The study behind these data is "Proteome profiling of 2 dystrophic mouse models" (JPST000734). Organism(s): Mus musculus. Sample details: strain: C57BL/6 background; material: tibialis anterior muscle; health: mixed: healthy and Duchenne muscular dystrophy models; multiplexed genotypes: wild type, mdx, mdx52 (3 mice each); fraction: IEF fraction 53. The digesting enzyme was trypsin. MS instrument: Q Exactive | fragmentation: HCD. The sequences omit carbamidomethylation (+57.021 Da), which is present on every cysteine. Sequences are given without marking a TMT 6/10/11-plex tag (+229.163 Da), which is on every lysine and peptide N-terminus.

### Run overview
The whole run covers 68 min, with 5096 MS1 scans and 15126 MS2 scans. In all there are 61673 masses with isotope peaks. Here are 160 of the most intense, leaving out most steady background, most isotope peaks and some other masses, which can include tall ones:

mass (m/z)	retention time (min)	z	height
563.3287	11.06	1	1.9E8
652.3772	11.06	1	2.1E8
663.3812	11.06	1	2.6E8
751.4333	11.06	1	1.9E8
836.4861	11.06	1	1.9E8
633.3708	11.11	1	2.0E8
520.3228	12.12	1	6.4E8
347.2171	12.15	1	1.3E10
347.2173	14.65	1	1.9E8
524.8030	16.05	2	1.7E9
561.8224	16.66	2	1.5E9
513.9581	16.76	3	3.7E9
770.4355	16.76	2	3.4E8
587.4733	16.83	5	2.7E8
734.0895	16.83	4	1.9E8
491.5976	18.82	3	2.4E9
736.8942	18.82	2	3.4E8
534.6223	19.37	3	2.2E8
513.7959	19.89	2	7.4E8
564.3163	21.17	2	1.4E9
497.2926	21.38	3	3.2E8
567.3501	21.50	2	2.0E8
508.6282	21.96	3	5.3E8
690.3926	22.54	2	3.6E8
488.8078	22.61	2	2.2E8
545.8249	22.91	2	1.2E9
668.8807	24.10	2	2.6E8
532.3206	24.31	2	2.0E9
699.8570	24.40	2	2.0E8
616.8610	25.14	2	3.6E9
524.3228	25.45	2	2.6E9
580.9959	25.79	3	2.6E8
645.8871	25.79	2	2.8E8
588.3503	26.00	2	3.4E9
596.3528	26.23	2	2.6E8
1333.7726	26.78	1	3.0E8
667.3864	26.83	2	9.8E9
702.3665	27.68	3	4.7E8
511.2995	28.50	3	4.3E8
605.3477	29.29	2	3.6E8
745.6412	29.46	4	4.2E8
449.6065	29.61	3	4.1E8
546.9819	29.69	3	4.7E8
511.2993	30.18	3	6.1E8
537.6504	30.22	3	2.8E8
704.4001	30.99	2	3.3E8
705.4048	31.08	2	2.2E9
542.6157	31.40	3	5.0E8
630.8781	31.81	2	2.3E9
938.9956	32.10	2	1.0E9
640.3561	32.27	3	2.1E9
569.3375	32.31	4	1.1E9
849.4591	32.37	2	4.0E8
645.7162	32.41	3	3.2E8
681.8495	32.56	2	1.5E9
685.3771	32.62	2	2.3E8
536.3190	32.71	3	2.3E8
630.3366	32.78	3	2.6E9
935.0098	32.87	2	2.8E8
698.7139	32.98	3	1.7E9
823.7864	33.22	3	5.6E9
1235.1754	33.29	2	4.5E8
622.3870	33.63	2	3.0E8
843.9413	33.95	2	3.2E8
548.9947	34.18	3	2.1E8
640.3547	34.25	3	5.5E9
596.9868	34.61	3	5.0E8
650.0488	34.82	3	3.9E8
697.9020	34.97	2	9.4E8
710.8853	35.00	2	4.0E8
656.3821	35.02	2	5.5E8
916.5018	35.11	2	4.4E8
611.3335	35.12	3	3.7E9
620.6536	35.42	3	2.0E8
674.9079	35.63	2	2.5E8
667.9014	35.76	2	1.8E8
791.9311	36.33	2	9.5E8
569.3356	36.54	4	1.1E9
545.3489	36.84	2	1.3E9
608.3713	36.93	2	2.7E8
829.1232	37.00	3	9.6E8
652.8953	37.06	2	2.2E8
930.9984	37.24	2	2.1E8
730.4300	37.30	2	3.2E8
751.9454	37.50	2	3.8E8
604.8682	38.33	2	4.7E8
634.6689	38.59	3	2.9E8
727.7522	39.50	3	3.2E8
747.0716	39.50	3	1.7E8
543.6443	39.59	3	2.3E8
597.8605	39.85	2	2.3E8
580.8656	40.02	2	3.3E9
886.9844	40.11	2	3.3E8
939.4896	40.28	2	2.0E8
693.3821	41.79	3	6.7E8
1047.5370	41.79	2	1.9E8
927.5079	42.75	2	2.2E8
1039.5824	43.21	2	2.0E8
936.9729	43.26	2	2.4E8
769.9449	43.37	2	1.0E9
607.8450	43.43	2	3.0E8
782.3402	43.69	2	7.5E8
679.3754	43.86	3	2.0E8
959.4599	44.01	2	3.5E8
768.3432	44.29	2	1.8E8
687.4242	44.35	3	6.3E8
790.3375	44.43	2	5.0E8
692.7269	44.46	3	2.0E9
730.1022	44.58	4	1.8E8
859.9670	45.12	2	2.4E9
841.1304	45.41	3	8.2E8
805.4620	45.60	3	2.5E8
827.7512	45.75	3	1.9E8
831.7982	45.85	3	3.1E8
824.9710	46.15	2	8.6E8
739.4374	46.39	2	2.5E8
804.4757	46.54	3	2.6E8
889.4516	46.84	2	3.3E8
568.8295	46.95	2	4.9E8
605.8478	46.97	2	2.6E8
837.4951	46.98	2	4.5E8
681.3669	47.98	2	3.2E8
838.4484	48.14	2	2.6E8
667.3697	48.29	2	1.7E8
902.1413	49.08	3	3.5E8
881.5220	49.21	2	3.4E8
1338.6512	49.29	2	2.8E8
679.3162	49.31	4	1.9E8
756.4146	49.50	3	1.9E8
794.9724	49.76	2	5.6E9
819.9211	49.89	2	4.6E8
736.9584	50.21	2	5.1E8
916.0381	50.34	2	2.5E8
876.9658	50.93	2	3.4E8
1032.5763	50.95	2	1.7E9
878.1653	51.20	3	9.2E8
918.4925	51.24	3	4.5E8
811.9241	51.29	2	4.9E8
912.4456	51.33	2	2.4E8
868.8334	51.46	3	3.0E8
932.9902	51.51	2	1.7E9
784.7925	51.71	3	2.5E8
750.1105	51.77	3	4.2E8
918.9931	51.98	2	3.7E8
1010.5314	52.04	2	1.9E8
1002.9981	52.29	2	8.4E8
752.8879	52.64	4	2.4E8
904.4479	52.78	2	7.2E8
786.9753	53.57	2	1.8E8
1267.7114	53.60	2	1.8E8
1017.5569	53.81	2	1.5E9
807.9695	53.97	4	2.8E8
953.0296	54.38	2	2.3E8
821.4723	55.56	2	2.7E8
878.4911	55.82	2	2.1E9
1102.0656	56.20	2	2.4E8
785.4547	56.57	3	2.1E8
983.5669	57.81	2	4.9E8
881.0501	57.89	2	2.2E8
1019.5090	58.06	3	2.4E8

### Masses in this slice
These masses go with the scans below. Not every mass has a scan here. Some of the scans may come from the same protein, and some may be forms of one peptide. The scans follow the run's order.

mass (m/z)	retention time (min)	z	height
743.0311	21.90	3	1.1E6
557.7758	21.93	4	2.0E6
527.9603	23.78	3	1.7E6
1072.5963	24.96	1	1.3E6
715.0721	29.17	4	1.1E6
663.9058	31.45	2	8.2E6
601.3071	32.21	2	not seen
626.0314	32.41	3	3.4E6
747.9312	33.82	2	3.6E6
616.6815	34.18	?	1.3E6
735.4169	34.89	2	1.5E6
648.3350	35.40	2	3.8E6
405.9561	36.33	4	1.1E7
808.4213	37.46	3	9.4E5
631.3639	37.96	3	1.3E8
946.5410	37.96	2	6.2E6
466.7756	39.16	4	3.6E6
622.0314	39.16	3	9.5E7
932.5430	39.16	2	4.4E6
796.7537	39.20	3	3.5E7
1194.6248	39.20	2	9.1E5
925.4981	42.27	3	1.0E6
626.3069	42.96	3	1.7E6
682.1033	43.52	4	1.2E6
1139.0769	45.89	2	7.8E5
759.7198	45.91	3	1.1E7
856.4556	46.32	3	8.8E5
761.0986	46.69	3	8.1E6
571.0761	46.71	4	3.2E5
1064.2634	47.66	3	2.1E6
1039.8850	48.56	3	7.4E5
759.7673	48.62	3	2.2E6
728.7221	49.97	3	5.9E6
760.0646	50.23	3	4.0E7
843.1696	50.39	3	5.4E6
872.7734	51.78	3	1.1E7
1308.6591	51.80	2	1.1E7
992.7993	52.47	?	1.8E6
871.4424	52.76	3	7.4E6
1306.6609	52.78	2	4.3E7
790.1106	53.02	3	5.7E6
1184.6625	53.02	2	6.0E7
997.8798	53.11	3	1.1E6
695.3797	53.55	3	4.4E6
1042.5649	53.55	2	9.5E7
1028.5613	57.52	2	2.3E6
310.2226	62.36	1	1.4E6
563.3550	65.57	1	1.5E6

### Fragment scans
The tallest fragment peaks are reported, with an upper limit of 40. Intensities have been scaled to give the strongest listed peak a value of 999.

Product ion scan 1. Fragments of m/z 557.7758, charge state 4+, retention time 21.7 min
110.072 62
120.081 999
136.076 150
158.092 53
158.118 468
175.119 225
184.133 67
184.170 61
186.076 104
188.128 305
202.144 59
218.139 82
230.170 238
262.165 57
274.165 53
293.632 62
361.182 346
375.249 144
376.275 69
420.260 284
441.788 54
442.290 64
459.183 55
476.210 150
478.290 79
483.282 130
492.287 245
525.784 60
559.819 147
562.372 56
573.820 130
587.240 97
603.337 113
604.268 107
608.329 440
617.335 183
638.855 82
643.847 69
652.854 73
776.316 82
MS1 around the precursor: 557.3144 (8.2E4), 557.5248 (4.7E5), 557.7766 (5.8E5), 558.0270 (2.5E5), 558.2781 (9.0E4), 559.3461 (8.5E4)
Possible peptides:
#1 HKDGSYSAFGDQN[Deamidated]GER as its M+1 isotope [65%]
From: Murinoglobulin-1 (Mug1, P28665) (or a close relative), if the peptide is right
Interpreted peaks: 175.119: y1 | 361.182: y3 | 476.210: y4 | 604.268: y5 | 776.316: y7 | 420.260: b3++ | 492.287: b5++ | 573.820: b6++ | 617.335: b7++ | 652.854: b8++ | 158.092: y1-NH3 | 459.183: y4-NH3 | 587.240: y5-NH3 | 293.632: y5-H2O++ | 483.282: b5-H2O++ | 608.329: b7-H2O++ | 643.847: b8-H2O++ | 110.072: Imm-H | 120.081: Imm-F | 136.076: Imm-Y | 230.170: cleaved tag

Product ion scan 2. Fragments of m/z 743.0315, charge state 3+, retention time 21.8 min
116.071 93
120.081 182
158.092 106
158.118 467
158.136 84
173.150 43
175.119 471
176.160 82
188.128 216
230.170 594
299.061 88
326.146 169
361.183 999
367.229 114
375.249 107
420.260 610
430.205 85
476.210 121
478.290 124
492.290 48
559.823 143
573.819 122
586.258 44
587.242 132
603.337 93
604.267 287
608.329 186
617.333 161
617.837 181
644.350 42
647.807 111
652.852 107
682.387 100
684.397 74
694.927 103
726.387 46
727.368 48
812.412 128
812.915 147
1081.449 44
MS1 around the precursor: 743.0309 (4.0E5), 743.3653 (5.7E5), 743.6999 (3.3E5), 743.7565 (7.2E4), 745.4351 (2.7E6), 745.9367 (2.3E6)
Possible peptides:
#1 HKDGSYSAFGDQN[Deamidated]GER [99%]
From: Murinoglobulin-1 (Mug1, P28665) (or a close relative)
Interpreted peaks: 175.119: y1 | 361.183: y3 | 476.210: y4 | 604.267: y5 | 1081.449: y10 | 367.229: b1 | 420.260: b3++ | 492.290: b5++ | 573.819: b6++ | 617.333: b7++ | 652.852: b8++ | 726.387: b9++ | 812.412: b11++ | 158.092: y1-NH3 | 586.258: y5-H2O | 587.242: y5-NH3 | 608.329: b7-H2O++ | 120.081: Imm-F | 230.170: cleaved tag | 617.837: b7++ M+1 | 812.915: b11++ M+1

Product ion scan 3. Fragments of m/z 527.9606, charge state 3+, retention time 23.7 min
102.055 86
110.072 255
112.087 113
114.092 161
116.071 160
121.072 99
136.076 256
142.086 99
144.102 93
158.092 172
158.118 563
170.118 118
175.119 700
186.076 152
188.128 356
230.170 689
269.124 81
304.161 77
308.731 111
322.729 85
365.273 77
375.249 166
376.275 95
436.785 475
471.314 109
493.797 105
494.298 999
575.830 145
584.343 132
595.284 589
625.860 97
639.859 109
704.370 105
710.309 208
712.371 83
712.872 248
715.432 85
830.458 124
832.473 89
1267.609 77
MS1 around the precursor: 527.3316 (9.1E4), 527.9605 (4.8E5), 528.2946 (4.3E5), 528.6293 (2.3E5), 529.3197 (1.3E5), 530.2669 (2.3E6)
Possible peptides:
#1 GKLDDYQER [99%]
From: Caprin-1 (Caprin1, Q60865)
Interpreted peaks: 175.119: y1 | 304.161: y2 | 595.284: y4 | 710.309: y5 | 322.729: b2++ | 436.785: b4++ | 494.298: b5++ | 575.830: b6++ | 639.859: b7++ | 158.092: y1-NH3 | 102.055: Imm-E | 112.087: Imm-R-NH3 | 136.076: Imm-Y | 230.170: cleaved tag

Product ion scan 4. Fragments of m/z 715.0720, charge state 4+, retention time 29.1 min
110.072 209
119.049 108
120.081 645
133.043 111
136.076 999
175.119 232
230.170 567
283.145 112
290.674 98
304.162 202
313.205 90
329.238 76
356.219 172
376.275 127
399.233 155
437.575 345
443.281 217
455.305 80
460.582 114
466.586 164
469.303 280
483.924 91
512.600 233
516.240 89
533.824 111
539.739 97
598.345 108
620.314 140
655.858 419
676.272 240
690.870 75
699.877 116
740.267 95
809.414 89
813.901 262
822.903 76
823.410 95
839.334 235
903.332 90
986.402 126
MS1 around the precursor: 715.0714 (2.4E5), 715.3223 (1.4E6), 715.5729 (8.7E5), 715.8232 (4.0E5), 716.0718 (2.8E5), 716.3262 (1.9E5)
Possible peptides:
#1 VNHKEEDSCSYFYCM[Oxidation]EER [99%]
From: Murinoglobulin-1 (Mug1, P28665)
Interpreted peaks: 175.119: y1 | 304.162: y2 | 740.267: y5 | 903.332: y6 | 329.238: b1 | 443.281: b2 | 290.674: b3++ | 469.303: b4++ | 313.205: b4+++ | 533.824: b5++ | 356.219: b5+++ | 598.345: b6++ | 399.233: b6+++ | 655.858: b7++ | 437.575: b7+++ | 466.586: b8+++ | 822.903: b10++ | 516.240: y4-CH4SO | 676.272: y5-CH4SO | 839.334: y6-CH4SO | 986.402: y7-CH4SO | 813.901: b10-H2O++ | 110.072: Imm-H | 120.081: Imm-F | 133.043: Imm-C(cam) | 136.076: Imm-Y | 230.170: cleaved tag | 823.410: b10++ M+1

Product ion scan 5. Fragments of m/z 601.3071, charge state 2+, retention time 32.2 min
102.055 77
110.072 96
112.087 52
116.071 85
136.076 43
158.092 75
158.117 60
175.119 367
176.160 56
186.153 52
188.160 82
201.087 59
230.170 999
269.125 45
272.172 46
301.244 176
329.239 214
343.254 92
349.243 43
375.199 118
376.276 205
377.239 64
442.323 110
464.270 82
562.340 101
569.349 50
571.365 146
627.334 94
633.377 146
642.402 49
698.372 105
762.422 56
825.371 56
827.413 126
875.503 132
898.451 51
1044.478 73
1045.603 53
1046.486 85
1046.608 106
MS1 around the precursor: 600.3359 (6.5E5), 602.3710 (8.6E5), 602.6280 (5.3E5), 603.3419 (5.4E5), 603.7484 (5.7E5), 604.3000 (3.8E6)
Possible peptides:
#1 FSYAEAER [99%]
From: Long-chain fatty acid transport protein 3 (Slc27a3, O88561)
Interpreted peaks: 175.119: y1 | 375.199: y3 | 825.371: y7 | 377.239: b1 | 464.270: b2 | 627.334: b3 | 698.372: b4 | 827.413: b5 | 898.451: b6 | 158.092: y1-NH3 | 349.243: a1 | 102.055: Imm-E | 112.087: Imm-R-NH3 | 136.076: Imm-Y | 230.170: cleaved tag

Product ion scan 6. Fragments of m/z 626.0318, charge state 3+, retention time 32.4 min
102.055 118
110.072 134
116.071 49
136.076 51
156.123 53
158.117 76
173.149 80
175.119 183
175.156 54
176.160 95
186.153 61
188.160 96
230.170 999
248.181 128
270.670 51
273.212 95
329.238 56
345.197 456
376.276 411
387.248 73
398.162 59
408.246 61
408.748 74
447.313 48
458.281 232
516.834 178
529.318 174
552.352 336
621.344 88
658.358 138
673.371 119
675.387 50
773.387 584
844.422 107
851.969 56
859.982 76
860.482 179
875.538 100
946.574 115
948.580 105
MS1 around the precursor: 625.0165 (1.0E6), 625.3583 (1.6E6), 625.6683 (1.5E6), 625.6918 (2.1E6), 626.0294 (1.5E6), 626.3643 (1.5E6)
Possible peptides:
#1 DLAEDAPW[Oxidation]KK [50%]
#2 DLAEDAP[Oxidation]WKK [25%]
From: Filamin-C (Flnc, Q8VHX6) (or a close relative), if the peptide is right
Interpreted peaks (top candidate): 376.276: y1 | 516.834: y4++ | 552.352: y5++ | 345.197: b1 | 458.281: b2 | 529.318: b3 | 658.358: b4 | 773.387: b5 | 844.422: b6 | 102.055: Imm-E | 230.170: cleaved tag

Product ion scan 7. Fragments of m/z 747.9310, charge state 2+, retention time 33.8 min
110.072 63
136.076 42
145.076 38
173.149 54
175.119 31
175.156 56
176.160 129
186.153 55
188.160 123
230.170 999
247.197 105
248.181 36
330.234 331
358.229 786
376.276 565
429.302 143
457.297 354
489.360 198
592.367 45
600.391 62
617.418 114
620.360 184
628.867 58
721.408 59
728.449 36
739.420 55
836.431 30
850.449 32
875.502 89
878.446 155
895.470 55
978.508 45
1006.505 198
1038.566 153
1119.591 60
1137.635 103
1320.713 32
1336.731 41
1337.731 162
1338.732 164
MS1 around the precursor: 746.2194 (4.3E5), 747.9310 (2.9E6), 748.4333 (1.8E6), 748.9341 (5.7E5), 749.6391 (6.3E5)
Possible peptides:
#1 QVYEEQIK [99%]
From: Rho GTPase-activating protein 25 (Arhgap25, Q8BYW1)
Interpreted peaks: 376.276: y1 | 489.360: y2 | 617.418: y3 | 875.502: y5 | 1038.566: y6 | 1137.635: y7 | 358.229: b1 | 457.297: b2 | 620.360: b3 | 878.446: b5 | 1006.505: b6 | 1119.591: b7 | 600.391: y3-NH3 | 728.449: y4-H2O | 330.234: a1 | 429.302: a2 | 592.367: a3 | 850.449: a5 | 978.508: a6 | 739.420: precursor-NH3++ | 136.076: Imm-Y | 230.170: cleaved tag

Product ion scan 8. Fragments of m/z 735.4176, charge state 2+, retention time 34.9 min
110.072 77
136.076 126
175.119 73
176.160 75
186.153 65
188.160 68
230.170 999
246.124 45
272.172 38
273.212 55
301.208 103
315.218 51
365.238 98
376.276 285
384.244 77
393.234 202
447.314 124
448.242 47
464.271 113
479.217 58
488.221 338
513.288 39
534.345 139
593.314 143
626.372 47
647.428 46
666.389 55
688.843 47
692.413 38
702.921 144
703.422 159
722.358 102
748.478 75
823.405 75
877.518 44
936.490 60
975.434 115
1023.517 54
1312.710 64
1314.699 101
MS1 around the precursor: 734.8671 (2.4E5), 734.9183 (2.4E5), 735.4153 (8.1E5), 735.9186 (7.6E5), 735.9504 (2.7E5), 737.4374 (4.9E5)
Possible peptides:
#1 YAEETLSAK [99%]
From: Obscurin (Obscn, A2AAJ9)
Interpreted peaks: 376.276: y1 | 447.314: y2 | 534.345: y3 | 647.428: y4 | 748.478: y5 | 877.518: y6 | 393.234: b1 | 464.271: b2 | 593.314: b3 | 722.358: b4 | 823.405: b5 | 936.490: b6 | 1023.517: b7 | 365.238: a1 | 136.076: Imm-Y | 230.170: cleaved tag

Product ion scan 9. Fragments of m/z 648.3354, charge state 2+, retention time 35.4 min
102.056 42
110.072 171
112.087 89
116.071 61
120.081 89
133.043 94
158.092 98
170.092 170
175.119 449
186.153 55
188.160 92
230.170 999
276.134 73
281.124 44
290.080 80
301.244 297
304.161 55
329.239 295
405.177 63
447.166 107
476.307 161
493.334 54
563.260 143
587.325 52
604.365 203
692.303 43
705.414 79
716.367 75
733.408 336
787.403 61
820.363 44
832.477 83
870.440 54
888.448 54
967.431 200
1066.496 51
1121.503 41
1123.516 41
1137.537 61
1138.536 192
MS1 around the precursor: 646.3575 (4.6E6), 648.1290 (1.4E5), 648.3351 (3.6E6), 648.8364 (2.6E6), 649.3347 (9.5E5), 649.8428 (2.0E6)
Possible peptides:
#1 VFQEVCER [99%]
From: Rho family-interacting cell polarization regulator 1 (Ripor1, Q68FE6)
Interpreted peaks: 175.119: y1 | 304.161: y2 | 563.260: y4 | 692.303: y5 | 820.363: y6 | 967.431: y7 | 329.239: b1 | 476.307: b2 | 604.365: b3 | 733.408: b4 | 832.477: b5 | 158.092: y1-NH3 | 447.166: y3-NH3 | 301.244: a1 | 705.414: a4 | 276.134: int(FQ) | 290.080: int(CE) | 405.177: int(FQE) | 102.056: Imm-E | 112.087: Imm-R-NH3 | 120.081: Imm-F | 133.043: Imm-C(cam) | 230.170: cleaved tag

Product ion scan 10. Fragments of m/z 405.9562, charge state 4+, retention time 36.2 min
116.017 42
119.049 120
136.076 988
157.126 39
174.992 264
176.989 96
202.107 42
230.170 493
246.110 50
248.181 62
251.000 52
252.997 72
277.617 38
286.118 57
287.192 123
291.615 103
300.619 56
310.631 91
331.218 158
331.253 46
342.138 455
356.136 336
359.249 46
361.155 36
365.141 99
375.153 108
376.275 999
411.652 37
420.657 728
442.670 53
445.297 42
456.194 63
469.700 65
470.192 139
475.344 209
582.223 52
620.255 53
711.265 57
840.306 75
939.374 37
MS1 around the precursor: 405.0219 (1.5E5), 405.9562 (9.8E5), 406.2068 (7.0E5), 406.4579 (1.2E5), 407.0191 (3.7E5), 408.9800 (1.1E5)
Possible peptides:
#1 TPCEEVYVK with a calcium ion in place of two protons (+37.947 Da); the site is not settled [40%]
From: Filamin-C (Flnc, Q8VHX6), if the peptide is right
Interpreted peaks: 376.275: y1 | 475.344: y2 | 331.218: b1 | 359.249: y1-NH3 | 136.076: Imm-Y | 230.170: cleaved tag

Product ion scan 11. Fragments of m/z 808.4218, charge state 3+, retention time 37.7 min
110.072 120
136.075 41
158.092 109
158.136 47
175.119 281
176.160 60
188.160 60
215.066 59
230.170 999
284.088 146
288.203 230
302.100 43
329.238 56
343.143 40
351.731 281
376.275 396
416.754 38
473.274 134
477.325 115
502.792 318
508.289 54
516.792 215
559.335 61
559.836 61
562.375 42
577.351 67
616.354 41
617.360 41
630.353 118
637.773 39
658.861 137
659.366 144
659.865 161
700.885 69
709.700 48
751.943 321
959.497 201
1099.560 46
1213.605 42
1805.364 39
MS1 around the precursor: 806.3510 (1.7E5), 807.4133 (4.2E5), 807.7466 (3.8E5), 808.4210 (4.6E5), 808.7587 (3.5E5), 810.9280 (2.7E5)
Possible peptides:
#1 KDENSINGM[Oxidation]PNMTVELR as its M+1 isotope [98%]
From: Glycogen debranching enzyme (Agl, F8VPN4)
Interpreted peaks: 175.119: y1 | 288.203: y2 | 617.360: y5 | 959.497: y8 | 351.731: b2++ | 473.274: b4++ | 516.792: b5++ | 630.353: b7++ | 658.861: b8++ | 158.092: y1-NH3 | 1099.560: y10-CH4SO | 1213.605: y11-CH4SO | 343.143: int(PNM) | 230.170: cleaved tag | 659.366: b8++ M+1 | 659.865: b8++ M+2

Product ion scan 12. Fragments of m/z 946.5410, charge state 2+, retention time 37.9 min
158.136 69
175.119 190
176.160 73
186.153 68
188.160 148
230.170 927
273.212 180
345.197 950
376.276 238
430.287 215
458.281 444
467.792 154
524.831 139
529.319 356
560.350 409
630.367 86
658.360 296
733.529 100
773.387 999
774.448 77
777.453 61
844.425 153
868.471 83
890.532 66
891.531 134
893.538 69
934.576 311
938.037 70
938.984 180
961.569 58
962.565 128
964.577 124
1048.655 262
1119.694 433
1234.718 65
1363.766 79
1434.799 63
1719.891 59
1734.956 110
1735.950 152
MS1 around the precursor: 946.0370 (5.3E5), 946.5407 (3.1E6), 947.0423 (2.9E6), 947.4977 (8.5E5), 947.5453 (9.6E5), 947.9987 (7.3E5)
Possible peptides:
#1 DLAEDAPW[Dioxidation]KK [90%]
From: Filamin-C (Flnc, Q8VHX6) (or a close relative)
Interpreted peaks: 376.276: y1 | 733.529: y2 | 1048.655: y4 | 1119.694: y5 | 560.350: y5++ | 1234.718: y6 | 1363.766: y7 | 1434.799: y8 | 774.448: y9++ | 345.197: b1 | 458.281: b2 | 529.319: b3 | 658.360: b4 | 773.387: b5 | 844.425: b6 | 934.576: y3-NH3 | 430.287: a2 | 630.367: a4 | 230.170: cleaved tag

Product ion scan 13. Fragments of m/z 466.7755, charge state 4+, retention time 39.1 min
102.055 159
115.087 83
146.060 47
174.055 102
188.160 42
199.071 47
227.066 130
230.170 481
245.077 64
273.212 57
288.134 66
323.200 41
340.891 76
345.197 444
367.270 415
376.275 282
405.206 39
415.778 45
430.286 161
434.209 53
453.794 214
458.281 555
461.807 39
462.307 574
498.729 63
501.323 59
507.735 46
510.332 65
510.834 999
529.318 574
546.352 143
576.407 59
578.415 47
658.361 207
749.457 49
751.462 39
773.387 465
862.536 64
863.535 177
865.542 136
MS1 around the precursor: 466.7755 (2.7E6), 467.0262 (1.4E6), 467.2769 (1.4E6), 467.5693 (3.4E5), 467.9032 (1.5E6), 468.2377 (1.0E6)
Relative to scan 12, this peptide measures about 27.99 Da lighter. Recurring here: scan 12's b1, b2, b3, b4, b5 and y1. Moved by the same mass, divided by the ion's charge: that scan's y5++ to 546.352.
Possible peptides:
#1 DLAEDAPW[Trp->Kynurenin]KK [90%]
From: Filamin-C (Flnc, Q8VHX6) (or a close relative)
Interpreted peaks: 376.275: y1 | 367.270: y2++ | 462.307: y3++ | 510.834: y4++ | 340.891: y4+++ | 546.352: y5++ | 345.197: b1 | 458.281: b2 | 529.318: b3 | 658.361: b4 | 773.387: b5 | 453.794: y3-NH3++ | 430.286: a2 | 501.323: a3 | 227.066: int(ED-H2O) | 245.077: int(ED) | 288.134: int(PW[Trp->Kynurenin]) | 102.055: Imm-E | 230.170: cleaved tag

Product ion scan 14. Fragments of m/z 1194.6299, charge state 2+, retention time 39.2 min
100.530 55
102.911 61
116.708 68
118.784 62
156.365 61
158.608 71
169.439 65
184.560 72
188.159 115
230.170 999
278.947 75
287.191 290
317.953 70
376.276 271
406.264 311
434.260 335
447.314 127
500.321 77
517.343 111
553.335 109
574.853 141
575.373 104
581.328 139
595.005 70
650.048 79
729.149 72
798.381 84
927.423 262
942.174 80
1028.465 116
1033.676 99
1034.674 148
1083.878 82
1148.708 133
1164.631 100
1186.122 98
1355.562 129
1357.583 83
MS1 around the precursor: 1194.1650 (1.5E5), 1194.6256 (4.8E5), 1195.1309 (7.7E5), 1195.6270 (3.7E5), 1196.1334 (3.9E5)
Possible peptides:
#1 GFFGCETPDDKTQAK [99%]
From: Obscurin (Obscn, A2AAJ9)
Interpreted peaks: 376.276: y1 | 447.314: y2 | 575.373: y3 | 1033.676: y5 | 1148.708: y6 | 287.191: b1 | 434.260: b2 | 581.328: b3 | 798.381: b5 | 927.423: b6 | 1028.465: b7 | 1355.562: b10 | 406.264: a2 | 553.335: a3 | 1186.122: precursor-NH3++ | 230.170: cleaved tag

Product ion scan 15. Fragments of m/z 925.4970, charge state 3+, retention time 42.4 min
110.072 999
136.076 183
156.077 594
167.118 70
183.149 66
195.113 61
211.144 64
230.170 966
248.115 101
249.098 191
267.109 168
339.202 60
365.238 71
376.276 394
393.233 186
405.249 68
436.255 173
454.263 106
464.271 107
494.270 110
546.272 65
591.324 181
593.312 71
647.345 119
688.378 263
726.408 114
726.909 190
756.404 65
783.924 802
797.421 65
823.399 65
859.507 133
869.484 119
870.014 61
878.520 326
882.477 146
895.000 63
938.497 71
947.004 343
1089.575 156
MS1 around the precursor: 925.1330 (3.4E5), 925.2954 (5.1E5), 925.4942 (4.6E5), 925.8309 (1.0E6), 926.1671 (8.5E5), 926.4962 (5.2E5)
Compared with scan 8, this peptide measures about 1304.65 Da heavier. Recurring here: scan 8's b1, b2, b3 and b5.
Possible peptides:
#1 YAEETLSAKDPTQPPPPPLQH [99%]
From: Obscurin (Obscn, A2AAJ9)
Interpreted peaks: 156.077: y1 | 494.270: y4 | 591.324: y5 | 688.378: y6 | 882.477: y8 | 393.233: b1 | 464.271: b2 | 593.312: b3 | 823.399: b5 | 726.408: b9++ | 783.924: b10++ | 947.004: b13++ | 267.109: y2-NH3 | 938.497: b13-NH3++ | 365.238: a1 | 167.118: int(PP-CO) | 183.149: int(PL-CO) | 195.113: int(PP) | 211.144: int(PL) | 339.202: int(PLQ) | 405.249: int(PPPL) | 436.255: int(PPLQ) | 110.072: Imm-H | 136.076: Imm-Y | 230.170: cleaved tag | 726.909: b9++ M+1

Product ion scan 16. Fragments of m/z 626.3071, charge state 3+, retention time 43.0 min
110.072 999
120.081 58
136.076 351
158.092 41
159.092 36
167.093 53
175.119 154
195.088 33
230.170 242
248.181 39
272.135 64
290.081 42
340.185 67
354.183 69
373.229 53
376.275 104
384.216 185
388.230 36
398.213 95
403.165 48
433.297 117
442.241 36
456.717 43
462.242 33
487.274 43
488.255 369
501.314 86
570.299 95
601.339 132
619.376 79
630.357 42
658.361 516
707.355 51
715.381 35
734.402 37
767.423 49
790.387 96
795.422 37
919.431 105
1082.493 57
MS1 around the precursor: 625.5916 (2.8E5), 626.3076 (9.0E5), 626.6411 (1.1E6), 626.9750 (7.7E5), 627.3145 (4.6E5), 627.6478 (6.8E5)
Possible peptides:
#1 E[Methyl]DLGHYECELVNR [90%]
From: Obscurin (Obscn, A2AAJ9)
Interpreted peaks: 175.119: y1 | 388.230: y3 | 501.314: y4 | 630.357: y5 | 790.387: y6 | 919.431: y7 | 1082.493: y8 | 373.229: b1 | 488.255: b2 | 601.339: b3 | 658.361: b4 | 795.422: b5 | 398.213: b5++ | 158.092: y1-NH3 | 272.135: y2-NH3 | 767.423: a5 | 167.093: int(GH-CO) | 195.088: int(GH) | 290.081: int(EC) | 403.165: int(CEL) | 110.072: Imm-H | 136.076: Imm-Y | 230.170: cleaved tag

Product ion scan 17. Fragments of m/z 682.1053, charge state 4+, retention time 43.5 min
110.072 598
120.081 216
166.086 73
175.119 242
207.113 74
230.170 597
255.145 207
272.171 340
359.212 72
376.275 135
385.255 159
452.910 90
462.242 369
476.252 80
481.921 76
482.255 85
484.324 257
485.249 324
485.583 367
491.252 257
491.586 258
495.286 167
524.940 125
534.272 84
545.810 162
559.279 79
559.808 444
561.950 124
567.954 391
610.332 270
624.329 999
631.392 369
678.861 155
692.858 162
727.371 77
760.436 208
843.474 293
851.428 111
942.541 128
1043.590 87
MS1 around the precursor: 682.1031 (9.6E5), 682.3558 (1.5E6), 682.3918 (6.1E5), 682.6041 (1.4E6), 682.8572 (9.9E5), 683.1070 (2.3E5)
Possible peptides:
#1 ESGEKEEHSFTVM[Oxidation]EFVLPR [99%]
From: Murinoglobulin-1 (Mug1, P28665)
Interpreted peaks: 175.119: y1 | 272.171: y2 | 385.255: y3 | 484.324: y4 | 631.392: y5 | 760.436: y6 | 359.212: b1 | 495.286: b5++ | 559.808: b6++ | 624.329: b7++ | 692.858: b8++ | 462.242: b8+++ | 491.252: b9+++ | 255.145: y2-NH3 | 843.474: y7-CH4SO | 942.541: y8-CH4SO | 1043.590: y9-CH4SO | 727.371: b9-H2O++ | 851.428: b11-H2O++ | 110.072: Imm-H | 120.081: Imm-F | 230.170: cleaved tag | 491.586: b9+++ M+1

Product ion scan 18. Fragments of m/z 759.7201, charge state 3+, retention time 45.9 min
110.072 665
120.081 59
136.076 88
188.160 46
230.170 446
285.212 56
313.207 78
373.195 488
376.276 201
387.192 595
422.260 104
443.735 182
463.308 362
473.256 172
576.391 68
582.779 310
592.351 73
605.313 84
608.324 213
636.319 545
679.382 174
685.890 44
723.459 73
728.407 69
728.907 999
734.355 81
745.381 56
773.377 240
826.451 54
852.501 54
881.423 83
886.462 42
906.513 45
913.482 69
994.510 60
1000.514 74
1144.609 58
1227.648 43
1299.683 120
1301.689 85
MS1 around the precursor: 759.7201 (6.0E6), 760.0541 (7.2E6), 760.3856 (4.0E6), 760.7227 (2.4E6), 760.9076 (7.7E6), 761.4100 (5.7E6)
Possible peptides:
#1 ENYHIYDISSFSESK [99%]
From: 1-phosphatidylinositol 4,5-bisphosphate phosphodiesterase delta-4 (Plcd4, Q8K3R3)
Interpreted peaks: 376.276: y1 | 463.308: y2 | 592.351: y3 | 679.382: y4 | 826.451: y5 | 913.482: y6 | 1000.514: y7 | 473.256: b2 | 636.319: b3 | 773.377: b4 | 387.192: b4++ | 886.462: b5 | 443.735: b5++ | 582.779: b7++ | 608.324: a3 | 745.381: a4 | 110.072: Imm-H | 120.081: Imm-F | 136.076: Imm-Y | 230.170: cleaved tag

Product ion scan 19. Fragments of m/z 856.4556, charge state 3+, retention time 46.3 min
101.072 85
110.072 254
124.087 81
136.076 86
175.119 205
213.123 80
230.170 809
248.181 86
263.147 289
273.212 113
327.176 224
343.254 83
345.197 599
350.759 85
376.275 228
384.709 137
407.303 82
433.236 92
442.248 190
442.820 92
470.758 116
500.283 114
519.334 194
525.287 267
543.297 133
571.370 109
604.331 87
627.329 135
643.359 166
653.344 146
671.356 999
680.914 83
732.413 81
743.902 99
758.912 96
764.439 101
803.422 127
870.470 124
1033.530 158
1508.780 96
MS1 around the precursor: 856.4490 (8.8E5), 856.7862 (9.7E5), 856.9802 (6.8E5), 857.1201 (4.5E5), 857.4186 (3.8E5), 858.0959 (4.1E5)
Possible peptides:
#1 DPTQPPPPPLQHYLEQPVER [99%]
From: Obscurin (Obscn, A2AAJ9)
Interpreted peaks: 175.119: y1 | 500.283: y4 | 870.470: y7 | 1033.530: y8 | 1508.780: y12 | 803.422: y13++ | 345.197: b1 | 442.248: b2 | 543.297: b3 | 671.356: b4 | 525.287: b3-H2O | 653.344: b4-H2O | 758.912: b12-H2O++ | 643.359: a4 | 101.072: Imm-Q | 110.072: Imm-H | 136.076: Imm-Y | 230.170: cleaved tag

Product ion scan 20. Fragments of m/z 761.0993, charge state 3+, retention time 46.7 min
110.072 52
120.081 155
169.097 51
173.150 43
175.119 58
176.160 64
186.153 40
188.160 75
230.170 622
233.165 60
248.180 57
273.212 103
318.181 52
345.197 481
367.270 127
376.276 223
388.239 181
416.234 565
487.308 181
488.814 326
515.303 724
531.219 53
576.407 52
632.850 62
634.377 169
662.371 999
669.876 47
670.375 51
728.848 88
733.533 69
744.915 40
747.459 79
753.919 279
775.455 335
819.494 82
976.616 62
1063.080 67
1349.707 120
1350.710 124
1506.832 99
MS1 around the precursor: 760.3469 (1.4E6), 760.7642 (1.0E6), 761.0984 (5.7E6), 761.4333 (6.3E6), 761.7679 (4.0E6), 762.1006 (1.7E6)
Possible peptides:
#1 DAVFIPAGW[Trp->Kynurenin]DNEKK [85%]
From: Cytoplasmic dynein 1 light intermediate chain 2 (Dync1li2, Q6PDL0)
Interpreted peaks: 376.276: y1 | 733.533: y2 | 367.270: y2++ | 976.616: y4 | 488.814: y4++ | 669.876: y7++ | 1506.832: y9 | 753.919: y9++ | 345.197: b1 | 416.234: b2 | 515.303: b3 | 662.371: b4 | 775.455: b5 | 632.850: y6-NH3++ | 744.915: y9-H2O++ | 388.239: a2 | 487.308: a3 | 634.377: a4 | 747.459: a5 | 169.097: int(PA) | 318.181: int(AVF) | 531.219: int(PAGW[Trp->Kynurenin]D) | 120.081: Imm-F | 230.170: cleaved tag | 670.375: y7++ M+1

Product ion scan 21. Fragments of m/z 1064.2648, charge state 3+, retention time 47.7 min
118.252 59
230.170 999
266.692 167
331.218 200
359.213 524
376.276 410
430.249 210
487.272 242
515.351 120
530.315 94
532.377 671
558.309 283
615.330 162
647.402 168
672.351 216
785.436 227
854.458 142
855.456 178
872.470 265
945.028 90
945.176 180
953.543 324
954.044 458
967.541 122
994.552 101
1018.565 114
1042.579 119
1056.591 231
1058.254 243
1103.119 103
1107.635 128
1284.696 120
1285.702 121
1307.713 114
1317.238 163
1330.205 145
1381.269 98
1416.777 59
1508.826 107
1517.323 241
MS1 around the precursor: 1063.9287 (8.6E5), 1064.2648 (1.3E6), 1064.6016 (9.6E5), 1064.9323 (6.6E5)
Possible peptides:
#1 EAGAGGLSIAVEGPSKAEIAFEDRK as its M+1 isotope [99%]
From: Filamin-C (Flnc, Q8VHX6)
Interpreted peaks: 376.276: y1 | 532.377: y2 | 266.692: y2++ | 647.402: y3 | 994.552: y6 | 1107.635: y7 | 1307.713: y9 | 953.543: y13++ | 1103.119: y16++ | 359.213: b1 | 430.249: b2 | 487.272: b3 | 558.309: b4 | 615.330: b5 | 672.351: b6 | 785.436: b7 | 872.470: b8 | 1056.591: b10 | 1284.696: b12 | 515.351: y2-NH3 | 945.028: y13-NH3++ | 854.458: b8-H2O | 967.541: b9-H2O | 331.218: a1 | 530.315: a4 | 1058.254: precursor-NH3+++ | 230.170: cleaved tag | 855.456: b8-H2O M+1 | 954.044: y13++ M+1 | 1285.702: b12 M+1

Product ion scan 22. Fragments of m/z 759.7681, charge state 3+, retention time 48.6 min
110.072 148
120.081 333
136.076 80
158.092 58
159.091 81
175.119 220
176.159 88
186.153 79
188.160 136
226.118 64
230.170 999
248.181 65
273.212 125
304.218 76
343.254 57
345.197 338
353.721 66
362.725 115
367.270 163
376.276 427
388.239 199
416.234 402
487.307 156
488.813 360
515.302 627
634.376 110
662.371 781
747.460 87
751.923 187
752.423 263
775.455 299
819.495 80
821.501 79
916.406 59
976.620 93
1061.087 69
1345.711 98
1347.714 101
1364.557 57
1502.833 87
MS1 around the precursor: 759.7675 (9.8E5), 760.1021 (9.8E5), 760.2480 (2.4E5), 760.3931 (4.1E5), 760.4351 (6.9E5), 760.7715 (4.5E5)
Against scan 20, the neutral mass is about 3.99 Da lighter. Shared peaks include scan 20's b2, b3, b4, b5, y1, y2++, y4 and y4++. Shifted by that mass, divided by the ion's charge: scan 20's y9 to 1502.833, y9++ to 751.923.
Possible peptides:
#1 DAVFIPAGWDNEKK [99%]
From: Cytoplasmic dynein 1 light intermediate chain 2 (Dync1li2, Q6PDL0)
Interpreted peaks: 376.276: y1 | 367.270: y2++ | 976.620: y4 | 488.813: y4++ | 1502.833: y9 | 751.923: y9++ | 345.197: b1 | 416.234: b2 | 515.302: b3 | 662.371: b4 | 775.455: b5 | 388.239: a2 | 487.307: a3 | 634.376: a4 | 747.460: a5 | 226.118: int(PAG) | 120.081: Imm-F | 159.091: Imm-W | 230.170: cleaved tag | 752.423: y9++ M+1

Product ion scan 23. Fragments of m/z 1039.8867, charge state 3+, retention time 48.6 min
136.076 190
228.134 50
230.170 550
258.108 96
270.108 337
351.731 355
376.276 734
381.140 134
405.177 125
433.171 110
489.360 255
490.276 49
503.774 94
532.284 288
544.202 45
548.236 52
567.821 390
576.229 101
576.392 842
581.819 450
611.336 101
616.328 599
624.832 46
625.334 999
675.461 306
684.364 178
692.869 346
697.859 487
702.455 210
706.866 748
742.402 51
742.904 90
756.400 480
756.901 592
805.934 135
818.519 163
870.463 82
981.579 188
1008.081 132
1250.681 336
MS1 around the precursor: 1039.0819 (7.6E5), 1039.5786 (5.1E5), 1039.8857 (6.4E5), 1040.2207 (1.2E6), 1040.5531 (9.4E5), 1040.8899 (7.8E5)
Possible peptides:
#1 KDGSCGVSYVVQEPGDYE[Methyl]VSIK [90%]
From: Filamin-C (Flnc, Q8VHX6)
Interpreted peaks: 376.276: y1 | 489.360: y2 | 576.392: y3 | 675.461: y4 | 818.519: y5 | 981.579: y6 | 1250.681: y9 | 702.455: b2 | 351.731: b2++ | 503.774: b5++ | 532.284: b6++ | 581.819: b7++ | 625.334: b8++ | 706.866: b9++ | 756.400: b10++ | 805.934: b11++ | 616.328: b8-H2O++ | 697.859: b9-H2O++ | 228.134: int(VQ) | 258.108: int(QE) | 270.108: int(PGD) | 433.171: int(PGDY) | 576.229: int(PGDYE[Methyl]) | 136.076: Imm-Y | 230.170: cleaved tag | 756.901: b10++ M+1

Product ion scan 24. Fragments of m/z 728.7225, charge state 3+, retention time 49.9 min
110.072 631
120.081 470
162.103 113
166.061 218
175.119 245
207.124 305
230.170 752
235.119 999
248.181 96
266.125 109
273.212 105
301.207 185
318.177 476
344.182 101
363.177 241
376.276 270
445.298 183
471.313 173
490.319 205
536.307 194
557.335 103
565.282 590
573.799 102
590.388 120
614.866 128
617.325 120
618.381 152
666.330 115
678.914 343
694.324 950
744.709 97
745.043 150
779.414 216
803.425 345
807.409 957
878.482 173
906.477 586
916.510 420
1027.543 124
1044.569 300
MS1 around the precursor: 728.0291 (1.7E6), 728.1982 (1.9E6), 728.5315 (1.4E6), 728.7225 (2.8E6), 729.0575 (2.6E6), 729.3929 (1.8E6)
Possible peptides:
#1 GYDELVPHQISVVAEE[Methyl]R [85%]
From: Glycogen debranching enzyme (Agl, F8VPN4)
Interpreted peaks: 175.119: y1 | 318.177: y2 | 617.325: y5 | 803.425: y7 | 916.510: y8 | 1044.569: y9 | 565.282: b3 | 694.324: b4 | 807.409: b5 | 906.477: b6 | 1027.543: y9-NH3 | 666.330: a4 | 779.414: a5 | 878.482: a6 | 207.124: int(PH-CO) | 235.119: int(PH) | 266.125: int(HQ) | 363.177: int(PHQ) | 110.072: Imm-H | 230.170: cleaved tag

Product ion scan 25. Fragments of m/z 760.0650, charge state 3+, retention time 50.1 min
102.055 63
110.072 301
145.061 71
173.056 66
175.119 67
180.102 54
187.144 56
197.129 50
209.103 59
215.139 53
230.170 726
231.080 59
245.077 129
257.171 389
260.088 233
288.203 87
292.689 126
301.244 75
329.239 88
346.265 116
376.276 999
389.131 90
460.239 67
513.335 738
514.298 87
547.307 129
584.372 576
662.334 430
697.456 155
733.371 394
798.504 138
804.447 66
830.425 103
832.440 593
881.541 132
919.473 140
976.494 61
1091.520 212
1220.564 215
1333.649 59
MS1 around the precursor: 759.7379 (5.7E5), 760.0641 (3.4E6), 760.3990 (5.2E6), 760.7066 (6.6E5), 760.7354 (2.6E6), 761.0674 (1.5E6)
Possible peptides:
#1 VW[Dioxidation]DAVSGDELM[Oxidation]TLAHK [90%]
From: Serine-threonine kinase receptor-associated protein (Strap, Q9Z1Z2)
Interpreted peaks: 376.276: y1 | 513.335: y2 | 257.171: y2++ | 584.372: y3 | 292.689: y3++ | 697.456: y4 | 798.504: y5 | 329.239: b1 | 547.307: b2 | 662.334: b3 | 733.371: b4 | 832.440: b5 | 919.473: b6 | 976.494: b7 | 1091.520: b8 | 1220.564: b9 | 1333.649: b10 | 881.541: y6-CH4SO | 301.244: a1 | 804.447: a5 | 145.061: int(SG) | 173.056: int(GD) | 187.144: int(TL-CO) | 197.129: int(TL-H2O) | 209.103: int(AH) | 215.139: int(TL) | 245.077: int(DE) | 260.088: int(SGD) | 389.131: int(SGDE) | 102.055: Imm-E | 110.072: Imm-H | 230.170: cleaved tag

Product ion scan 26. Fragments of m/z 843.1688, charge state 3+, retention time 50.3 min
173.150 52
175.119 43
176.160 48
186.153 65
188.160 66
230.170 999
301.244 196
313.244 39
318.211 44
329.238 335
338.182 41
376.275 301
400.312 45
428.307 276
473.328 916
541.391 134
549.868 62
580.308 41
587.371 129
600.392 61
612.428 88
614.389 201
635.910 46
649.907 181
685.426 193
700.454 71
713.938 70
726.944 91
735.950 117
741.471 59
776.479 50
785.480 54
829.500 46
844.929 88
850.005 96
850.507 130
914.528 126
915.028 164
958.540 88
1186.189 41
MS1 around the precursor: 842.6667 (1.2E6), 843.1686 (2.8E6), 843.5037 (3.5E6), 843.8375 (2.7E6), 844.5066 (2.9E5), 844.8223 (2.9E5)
Possible peptides:
#1 VVIAEKEAATVEELNPK [99%]
From: Nucleosome assembly protein 1-like 4 (Nap1l4, Q78ZA7)
Interpreted peaks: 376.275: y1 | 473.328: y2 | 587.371: y3 | 700.454: y4 | 829.500: y5 | 958.540: y6 | 329.238: b1 | 428.307: b2 | 541.391: b3 | 612.428: b4 | 741.471: b5 | 549.868: b6++ | 614.389: b7++ | 649.907: b8++ | 685.426: b9++ | 735.950: b10++ | 785.480: b11++ | 850.005: b12++ | 914.528: b13++ | 726.944: b10-H2O++ | 776.479: b11-H2O++ | 301.244: a1 | 400.312: a2 | 230.170: cleaved tag | 850.507: b12++ M+1 | 915.028: b13++ M+1

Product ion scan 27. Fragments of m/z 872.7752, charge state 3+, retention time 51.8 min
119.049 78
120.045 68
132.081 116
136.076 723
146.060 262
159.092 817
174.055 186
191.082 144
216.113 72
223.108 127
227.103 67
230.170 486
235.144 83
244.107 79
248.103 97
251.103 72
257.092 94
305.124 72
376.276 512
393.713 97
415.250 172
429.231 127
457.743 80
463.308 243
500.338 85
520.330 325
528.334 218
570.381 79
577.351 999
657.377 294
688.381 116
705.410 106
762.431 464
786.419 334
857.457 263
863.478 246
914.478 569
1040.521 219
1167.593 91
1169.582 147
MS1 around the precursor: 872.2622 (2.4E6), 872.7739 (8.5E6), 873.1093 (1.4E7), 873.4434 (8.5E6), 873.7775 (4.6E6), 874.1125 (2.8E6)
Possible peptides:
#1 GQIEEAGWSYVGGW[Trp->Kynurenin]TGQGGSK [85%]
From: ATP-dependent 6-phosphofructokinase, muscle type (Pfkm, P47857)
Interpreted peaks: 376.276: y1 | 463.308: y2 | 520.330: y3 | 577.351: y4 | 705.410: y5 | 762.431: y6 | 863.478: y7 | 1167.593: y10 | 415.250: b2 | 528.334: b3 | 657.377: b4 | 786.419: b5 | 857.457: b6 | 914.478: b7 | 688.381: y5-NH3 | 1169.582: b9-H2O | 500.338: a3 | 216.113: int(GW-CO) | 223.108: int(SY-CO) | 244.107: int(GW) | 248.103: int(GW[Trp->Kynurenin]) | 251.103: int(SY) | 305.124: int(GGW[Trp->Kynurenin]) | 136.076: Imm-Y | 159.092: Imm-W | 230.170: cleaved tag

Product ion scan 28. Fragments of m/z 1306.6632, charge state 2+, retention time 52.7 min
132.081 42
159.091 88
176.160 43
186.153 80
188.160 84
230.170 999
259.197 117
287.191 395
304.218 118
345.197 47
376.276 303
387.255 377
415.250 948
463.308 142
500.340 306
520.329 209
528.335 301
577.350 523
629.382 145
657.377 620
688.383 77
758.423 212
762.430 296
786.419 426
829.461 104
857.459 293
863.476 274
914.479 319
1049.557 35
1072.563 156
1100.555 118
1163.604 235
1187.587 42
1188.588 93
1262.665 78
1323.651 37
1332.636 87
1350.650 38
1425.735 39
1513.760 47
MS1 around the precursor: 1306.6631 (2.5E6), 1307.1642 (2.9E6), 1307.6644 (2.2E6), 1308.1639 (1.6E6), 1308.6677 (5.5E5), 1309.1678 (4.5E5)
Compared with scan 27, this peptide measures about 3.99 Da lighter. Shared peaks include that scan's b6, b7, y1, y2, y3, y4, y6 and y7. Moved by the same mass: scan 27's y10 to 1163.604.
Possible peptides:
#1 GQIEEAGWSYVGGWTGQGGSK [99%]
From: ATP-dependent 6-phosphofructokinase, muscle type (Pfkm, P47857)
Interpreted peaks: 376.276: y1 | 463.308: y2 | 520.329: y3 | 577.350: y4 | 762.430: y6 | 863.476: y7 | 1049.557: y8 | 1163.604: y10 | 1262.665: y11 | 1425.735: y12 | 287.191: b1 | 415.250: b2 | 528.335: b3 | 657.377: b4 | 786.419: b5 | 857.459: b6 | 914.479: b7 | 1100.555: b8 | 1187.587: b9 | 1350.650: b10 | 688.383: y5-NH3 | 1332.636: b10-H2O | 259.197: a1 | 387.255: a2 | 500.340: a3 | 629.382: a4 | 758.423: a5 | 829.461: a6 | 1072.563: a8 | 159.091: Imm-W | 230.170: cleaved tag

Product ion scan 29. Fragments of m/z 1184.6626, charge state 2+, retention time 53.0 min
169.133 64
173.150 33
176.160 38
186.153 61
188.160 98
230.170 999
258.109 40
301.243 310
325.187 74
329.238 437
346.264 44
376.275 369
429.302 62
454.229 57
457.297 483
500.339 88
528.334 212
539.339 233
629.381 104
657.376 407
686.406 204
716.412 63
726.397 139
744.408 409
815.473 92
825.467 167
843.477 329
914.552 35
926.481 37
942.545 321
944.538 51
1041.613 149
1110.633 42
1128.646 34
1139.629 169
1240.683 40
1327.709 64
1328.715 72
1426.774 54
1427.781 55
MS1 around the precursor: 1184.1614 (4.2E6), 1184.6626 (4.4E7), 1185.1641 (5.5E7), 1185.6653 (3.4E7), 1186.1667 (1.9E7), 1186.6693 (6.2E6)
Possible peptides:
#1 VQAESVVVSTPVQEFYK [99%]
From: Obscurin (Obscn, A2AAJ9)
Interpreted peaks: 376.275: y1 | 539.339: y2 | 686.406: y3 | 1139.629: y7 | 1240.683: y8 | 1327.709: y9 | 1426.774: y10 | 329.238: b1 | 457.297: b2 | 528.334: b3 | 657.376: b4 | 744.408: b5 | 843.477: b6 | 942.545: b7 | 1041.613: b8 | 1128.646: b9 | 926.481: y5-NH3 | 726.397: b5-H2O | 825.467: b6-H2O | 1110.633: b9-H2O | 301.243: a1 | 429.302: a2 | 500.339: a3 | 629.381: a4 | 716.412: a5 | 914.552: a7 | 258.109: int(QE) | 325.187: int(PVQ) | 454.229: int(PVQE) | 230.170: cleaved tag | 1328.715: y9 M+1 | 1427.781: y10 M+1

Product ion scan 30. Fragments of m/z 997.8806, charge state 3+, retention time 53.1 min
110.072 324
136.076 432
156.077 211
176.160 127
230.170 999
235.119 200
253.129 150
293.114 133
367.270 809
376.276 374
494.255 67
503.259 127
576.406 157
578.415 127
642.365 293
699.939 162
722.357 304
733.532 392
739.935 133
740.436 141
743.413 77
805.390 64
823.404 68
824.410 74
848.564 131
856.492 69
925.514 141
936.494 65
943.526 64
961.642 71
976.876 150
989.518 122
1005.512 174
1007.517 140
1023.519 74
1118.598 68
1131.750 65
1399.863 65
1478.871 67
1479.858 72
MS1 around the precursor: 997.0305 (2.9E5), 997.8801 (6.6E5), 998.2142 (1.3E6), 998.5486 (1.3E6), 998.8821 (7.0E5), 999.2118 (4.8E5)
Possible peptides:
#1 M[Dioxidation]TLDTLSIYETPSM[Oxidation]GLLDKK [75%]
#2 M[Dioxidation]TLDTLSIYETP[Oxidation]SMGLLDKK [10%]
From: Eukaryotic translation initiation factor 3 subunit B (Eif3b, Q8JZQ9)
Interpreted peaks (top candidate): 376.276: y1 | 733.532: y2 | 367.270: y2++ | 848.564: y3 | 961.642: y4 | 1131.750: y6 | 494.255: b2 | 722.357: b4 | 823.404: b5 | 936.494: b6 | 1023.519: b7 | 805.390: b5-H2O | 1005.512: b7-H2O | 1118.598: b8-H2O | 293.114: int(YE) | 136.076: Imm-Y | 230.170: cleaved tag

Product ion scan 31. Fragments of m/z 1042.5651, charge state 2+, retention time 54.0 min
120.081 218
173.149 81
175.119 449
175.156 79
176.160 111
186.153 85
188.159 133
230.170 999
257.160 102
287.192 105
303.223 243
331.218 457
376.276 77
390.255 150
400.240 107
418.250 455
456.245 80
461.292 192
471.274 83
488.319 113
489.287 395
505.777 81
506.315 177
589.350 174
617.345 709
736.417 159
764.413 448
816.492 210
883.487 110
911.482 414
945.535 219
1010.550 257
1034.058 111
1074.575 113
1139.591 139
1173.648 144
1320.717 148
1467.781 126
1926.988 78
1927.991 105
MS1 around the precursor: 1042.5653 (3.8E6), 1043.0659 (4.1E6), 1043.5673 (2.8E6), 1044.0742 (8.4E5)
Possible peptides:
#1 TSAQFFVEEQSITIVR [99%]
From: Obscurin (Obscn, A2AAJ9)
Interpreted peaks: 175.119: y1 | 488.319: y4 | 816.492: y7 | 945.535: y8 | 1074.575: y9 | 1173.648: y10 | 1320.717: y11 | 1467.781: y12 | 331.218: b1 | 418.250: b2 | 489.287: b3 | 617.345: b4 | 764.413: b5 | 911.482: b6 | 1010.550: b7 | 1139.591: b8 | 257.160: y2-NH3 | 400.240: b2-H2O | 471.274: b3-H2O | 303.223: a1 | 390.255: a2 | 461.292: a3 | 589.350: a4 | 736.417: a5 | 883.487: a6 | 1034.058: precursor-NH3++ | 120.081: Imm-F | 230.170: cleaved tag

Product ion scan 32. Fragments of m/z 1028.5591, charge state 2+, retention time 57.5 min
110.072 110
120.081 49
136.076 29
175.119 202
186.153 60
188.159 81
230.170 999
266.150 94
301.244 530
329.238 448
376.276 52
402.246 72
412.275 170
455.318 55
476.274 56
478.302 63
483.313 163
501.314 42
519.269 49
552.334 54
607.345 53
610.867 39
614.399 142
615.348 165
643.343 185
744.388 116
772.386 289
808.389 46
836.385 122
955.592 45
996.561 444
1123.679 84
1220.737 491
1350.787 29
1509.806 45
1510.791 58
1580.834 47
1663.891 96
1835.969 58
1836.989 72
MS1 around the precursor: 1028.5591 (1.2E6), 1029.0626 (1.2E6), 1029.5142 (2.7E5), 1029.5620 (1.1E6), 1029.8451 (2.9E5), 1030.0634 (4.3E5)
Possible peptides:
#1 VM[Oxidation]ACEPPALVELVGAVR [99%]
From: Soluble scavenger receptor cysteine-rich domain-containing protein SSC5D (Ssc5d, Q8BV57)
Interpreted peaks: 175.119: y1 | 402.246: y4 | 501.314: y5 | 614.399: y6 | 955.592: y9 | 478.302: y9++ | 1123.679: y11 | 1220.737: y12 | 610.867: y12++ | 1509.806: y14 | 1580.834: y15 | 329.238: b1 | 476.274: b2 | 836.385: b5 | 1663.891: y16-CH4SO | 412.275: b2-CH4SO | 483.313: b3-CH4SO | 643.343: b4-CH4SO | 772.386: b5-CH4SO | 301.244: a1 | 808.389: a5 | 996.561: precursor-CH4SO++ | 266.150: int(PPA) | 607.345: int(PPALVE) | 230.170: cleaved tag

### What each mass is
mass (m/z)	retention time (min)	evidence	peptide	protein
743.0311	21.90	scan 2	HKDGSYSAFGDQN[Deamidated]GER	Mug1 (or a close relative)
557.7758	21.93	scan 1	HKDGSYSAFGDQN[Deamidated]GER as its M+1 isotope (uncertain)	Mug1 (or a close relative), if the peptide is right
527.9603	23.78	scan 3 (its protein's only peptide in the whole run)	GKLDDYQER	Caprin1 (rests on one peptide)
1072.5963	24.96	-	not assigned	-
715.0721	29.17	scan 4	VNHKEEDSCSYFYCM[Oxidation]EER	Mug1
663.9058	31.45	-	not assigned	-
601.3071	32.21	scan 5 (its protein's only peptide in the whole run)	FSYAEAER	Slc27a3 (rests on one peptide)
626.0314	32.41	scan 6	DLAEDAPW[Oxidation]KK (uncertain)	Flnc (or a close relative), if the peptide is right
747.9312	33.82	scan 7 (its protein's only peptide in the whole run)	QVYEEQIK	Arhgap25 (rests on one peptide)
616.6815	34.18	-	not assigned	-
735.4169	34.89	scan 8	YAEETLSAK	Obscn
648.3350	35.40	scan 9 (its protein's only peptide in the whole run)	VFQEVCER	Ripor1 (rests on one peptide)
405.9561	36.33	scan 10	TPCEEVYVK with a calcium ion in place of two protons (+37.947 Da) (unlocalised) (only a guess)	Flnc, if the peptide is right
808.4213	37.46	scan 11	KDENSINGM[Oxidation]PNMTVELR as its M+1 isotope	Agl
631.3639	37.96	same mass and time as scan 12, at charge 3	DLAEDAPW[Dioxidation]KK	Flnc (or a close relative)
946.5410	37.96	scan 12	DLAEDAPW[Dioxidation]KK	Flnc (or a close relative)
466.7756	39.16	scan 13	DLAEDAPW[Trp->Kynurenin]KK	Flnc (or a close relative)
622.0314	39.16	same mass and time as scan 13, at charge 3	DLAEDAPW[Trp->Kynurenin]KK	Flnc (or a close relative)
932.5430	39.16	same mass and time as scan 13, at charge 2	DLAEDAPW[Trp->Kynurenin]KK	Flnc (or a close relative)
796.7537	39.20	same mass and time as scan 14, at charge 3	GFFGCETPDDKTQAK	Obscn
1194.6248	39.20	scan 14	GFFGCETPDDKTQAK	Obscn
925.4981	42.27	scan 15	YAEETLSAKDPTQPPPPPLQH	Obscn
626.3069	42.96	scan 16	E[Methyl]DLGHYECELVNR	Obscn
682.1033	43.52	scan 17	ESGEKEEHSFTVM[Oxidation]EFVLPR	Mug1
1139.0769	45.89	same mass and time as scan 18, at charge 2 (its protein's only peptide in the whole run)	ENYHIYDISSFSESK	Plcd4 (rests on one peptide)
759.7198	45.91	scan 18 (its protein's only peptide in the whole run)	ENYHIYDISSFSESK	Plcd4 (rests on one peptide)
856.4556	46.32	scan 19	DPTQPPPPPLQHYLEQPVER	Obscn
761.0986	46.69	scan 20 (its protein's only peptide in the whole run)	DAVFIPAGW[Trp->Kynurenin]DNEKK	Dync1li2 (rests on one peptide)
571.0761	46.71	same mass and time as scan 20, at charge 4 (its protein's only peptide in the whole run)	DAVFIPAGW[Trp->Kynurenin]DNEKK	Dync1li2 (rests on one peptide)
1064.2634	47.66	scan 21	EAGAGGLSIAVEGPSKAEIAFEDRK as its M+1 isotope	Flnc
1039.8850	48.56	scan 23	KDGSCGVSYVVQEPGDYE[Methyl]VSIK	Flnc
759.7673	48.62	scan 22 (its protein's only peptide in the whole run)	DAVFIPAGWDNEKK	Dync1li2 (rests on one peptide)
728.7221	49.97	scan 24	GYDELVPHQISVVAEE[Methyl]R	Agl
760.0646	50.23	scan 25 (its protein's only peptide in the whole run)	VW[Dioxidation]DAVSGDELM[Oxidation]TLAHK	Strap (rests on one peptide)
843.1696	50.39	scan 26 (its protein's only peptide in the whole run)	VVIAEKEAATVEELNPK	Nap1l4 (rests on one peptide)
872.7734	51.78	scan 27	GQIEEAGWSYVGGW[Trp->Kynurenin]TGQGGSK	Pfkm
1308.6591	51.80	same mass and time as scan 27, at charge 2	GQIEEAGWSYVGGW[Trp->Kynurenin]TGQGGSK	Pfkm
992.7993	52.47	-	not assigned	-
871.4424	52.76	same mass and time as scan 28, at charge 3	GQIEEAGWSYVGGWTGQGGSK	Pfkm
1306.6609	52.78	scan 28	GQIEEAGWSYVGGWTGQGGSK	Pfkm
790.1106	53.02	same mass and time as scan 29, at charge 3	VQAESVVVSTPVQEFYK	Obscn
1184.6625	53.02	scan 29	VQAESVVVSTPVQEFYK	Obscn
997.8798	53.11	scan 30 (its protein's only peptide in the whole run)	M[Dioxidation]TLDTLSIYETPSM[Oxidation]GLLDKK (site uncertain)	Eif3b (rests on one peptide)
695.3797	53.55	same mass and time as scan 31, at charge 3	TSAQFFVEEQSITIVR	Obscn
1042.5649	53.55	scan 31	TSAQFFVEEQSITIVR	Obscn
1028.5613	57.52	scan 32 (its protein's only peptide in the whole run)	VM[Oxidation]ACEPPALVELVGAVR	Ssc5d (rests on one peptide)
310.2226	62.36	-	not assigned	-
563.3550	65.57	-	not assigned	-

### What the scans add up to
- Scans 2, 4 and 17: 3 peptides of Murinoglobulin-1 (Mug1, P28665). These scans cover residues 210-228, 413-430 and 1022-1037 of its 1476 residues. 1 of the peptides could also come from a close relative. Scan 1 may belong here too.
- Scans 8, 14, 15, 16, 19, 29 and 31: 7 peptides of Obscurin (Obscn, A2AAJ9). These scans cover residues 2488-2502, 2800-2815, 6738-6754, 6756-6784 and 7124-7136 of its 8886 residues.
- Scans 11 and 24: 2 peptides of Glycogen debranching enzyme (Agl, F8VPN4). These scans cover residues 659-675 and 791-807 of its 1532 residues.
- Scans 12, 13, 21 and 23: 3 peptides of Filamin-C (Flnc, Q8VHX6). These scans cover residues 28-37 and 2342-2387 of its 2726 residues. 1 of the peptides could also come from a close relative. Scans 6 and 10 may belong here too.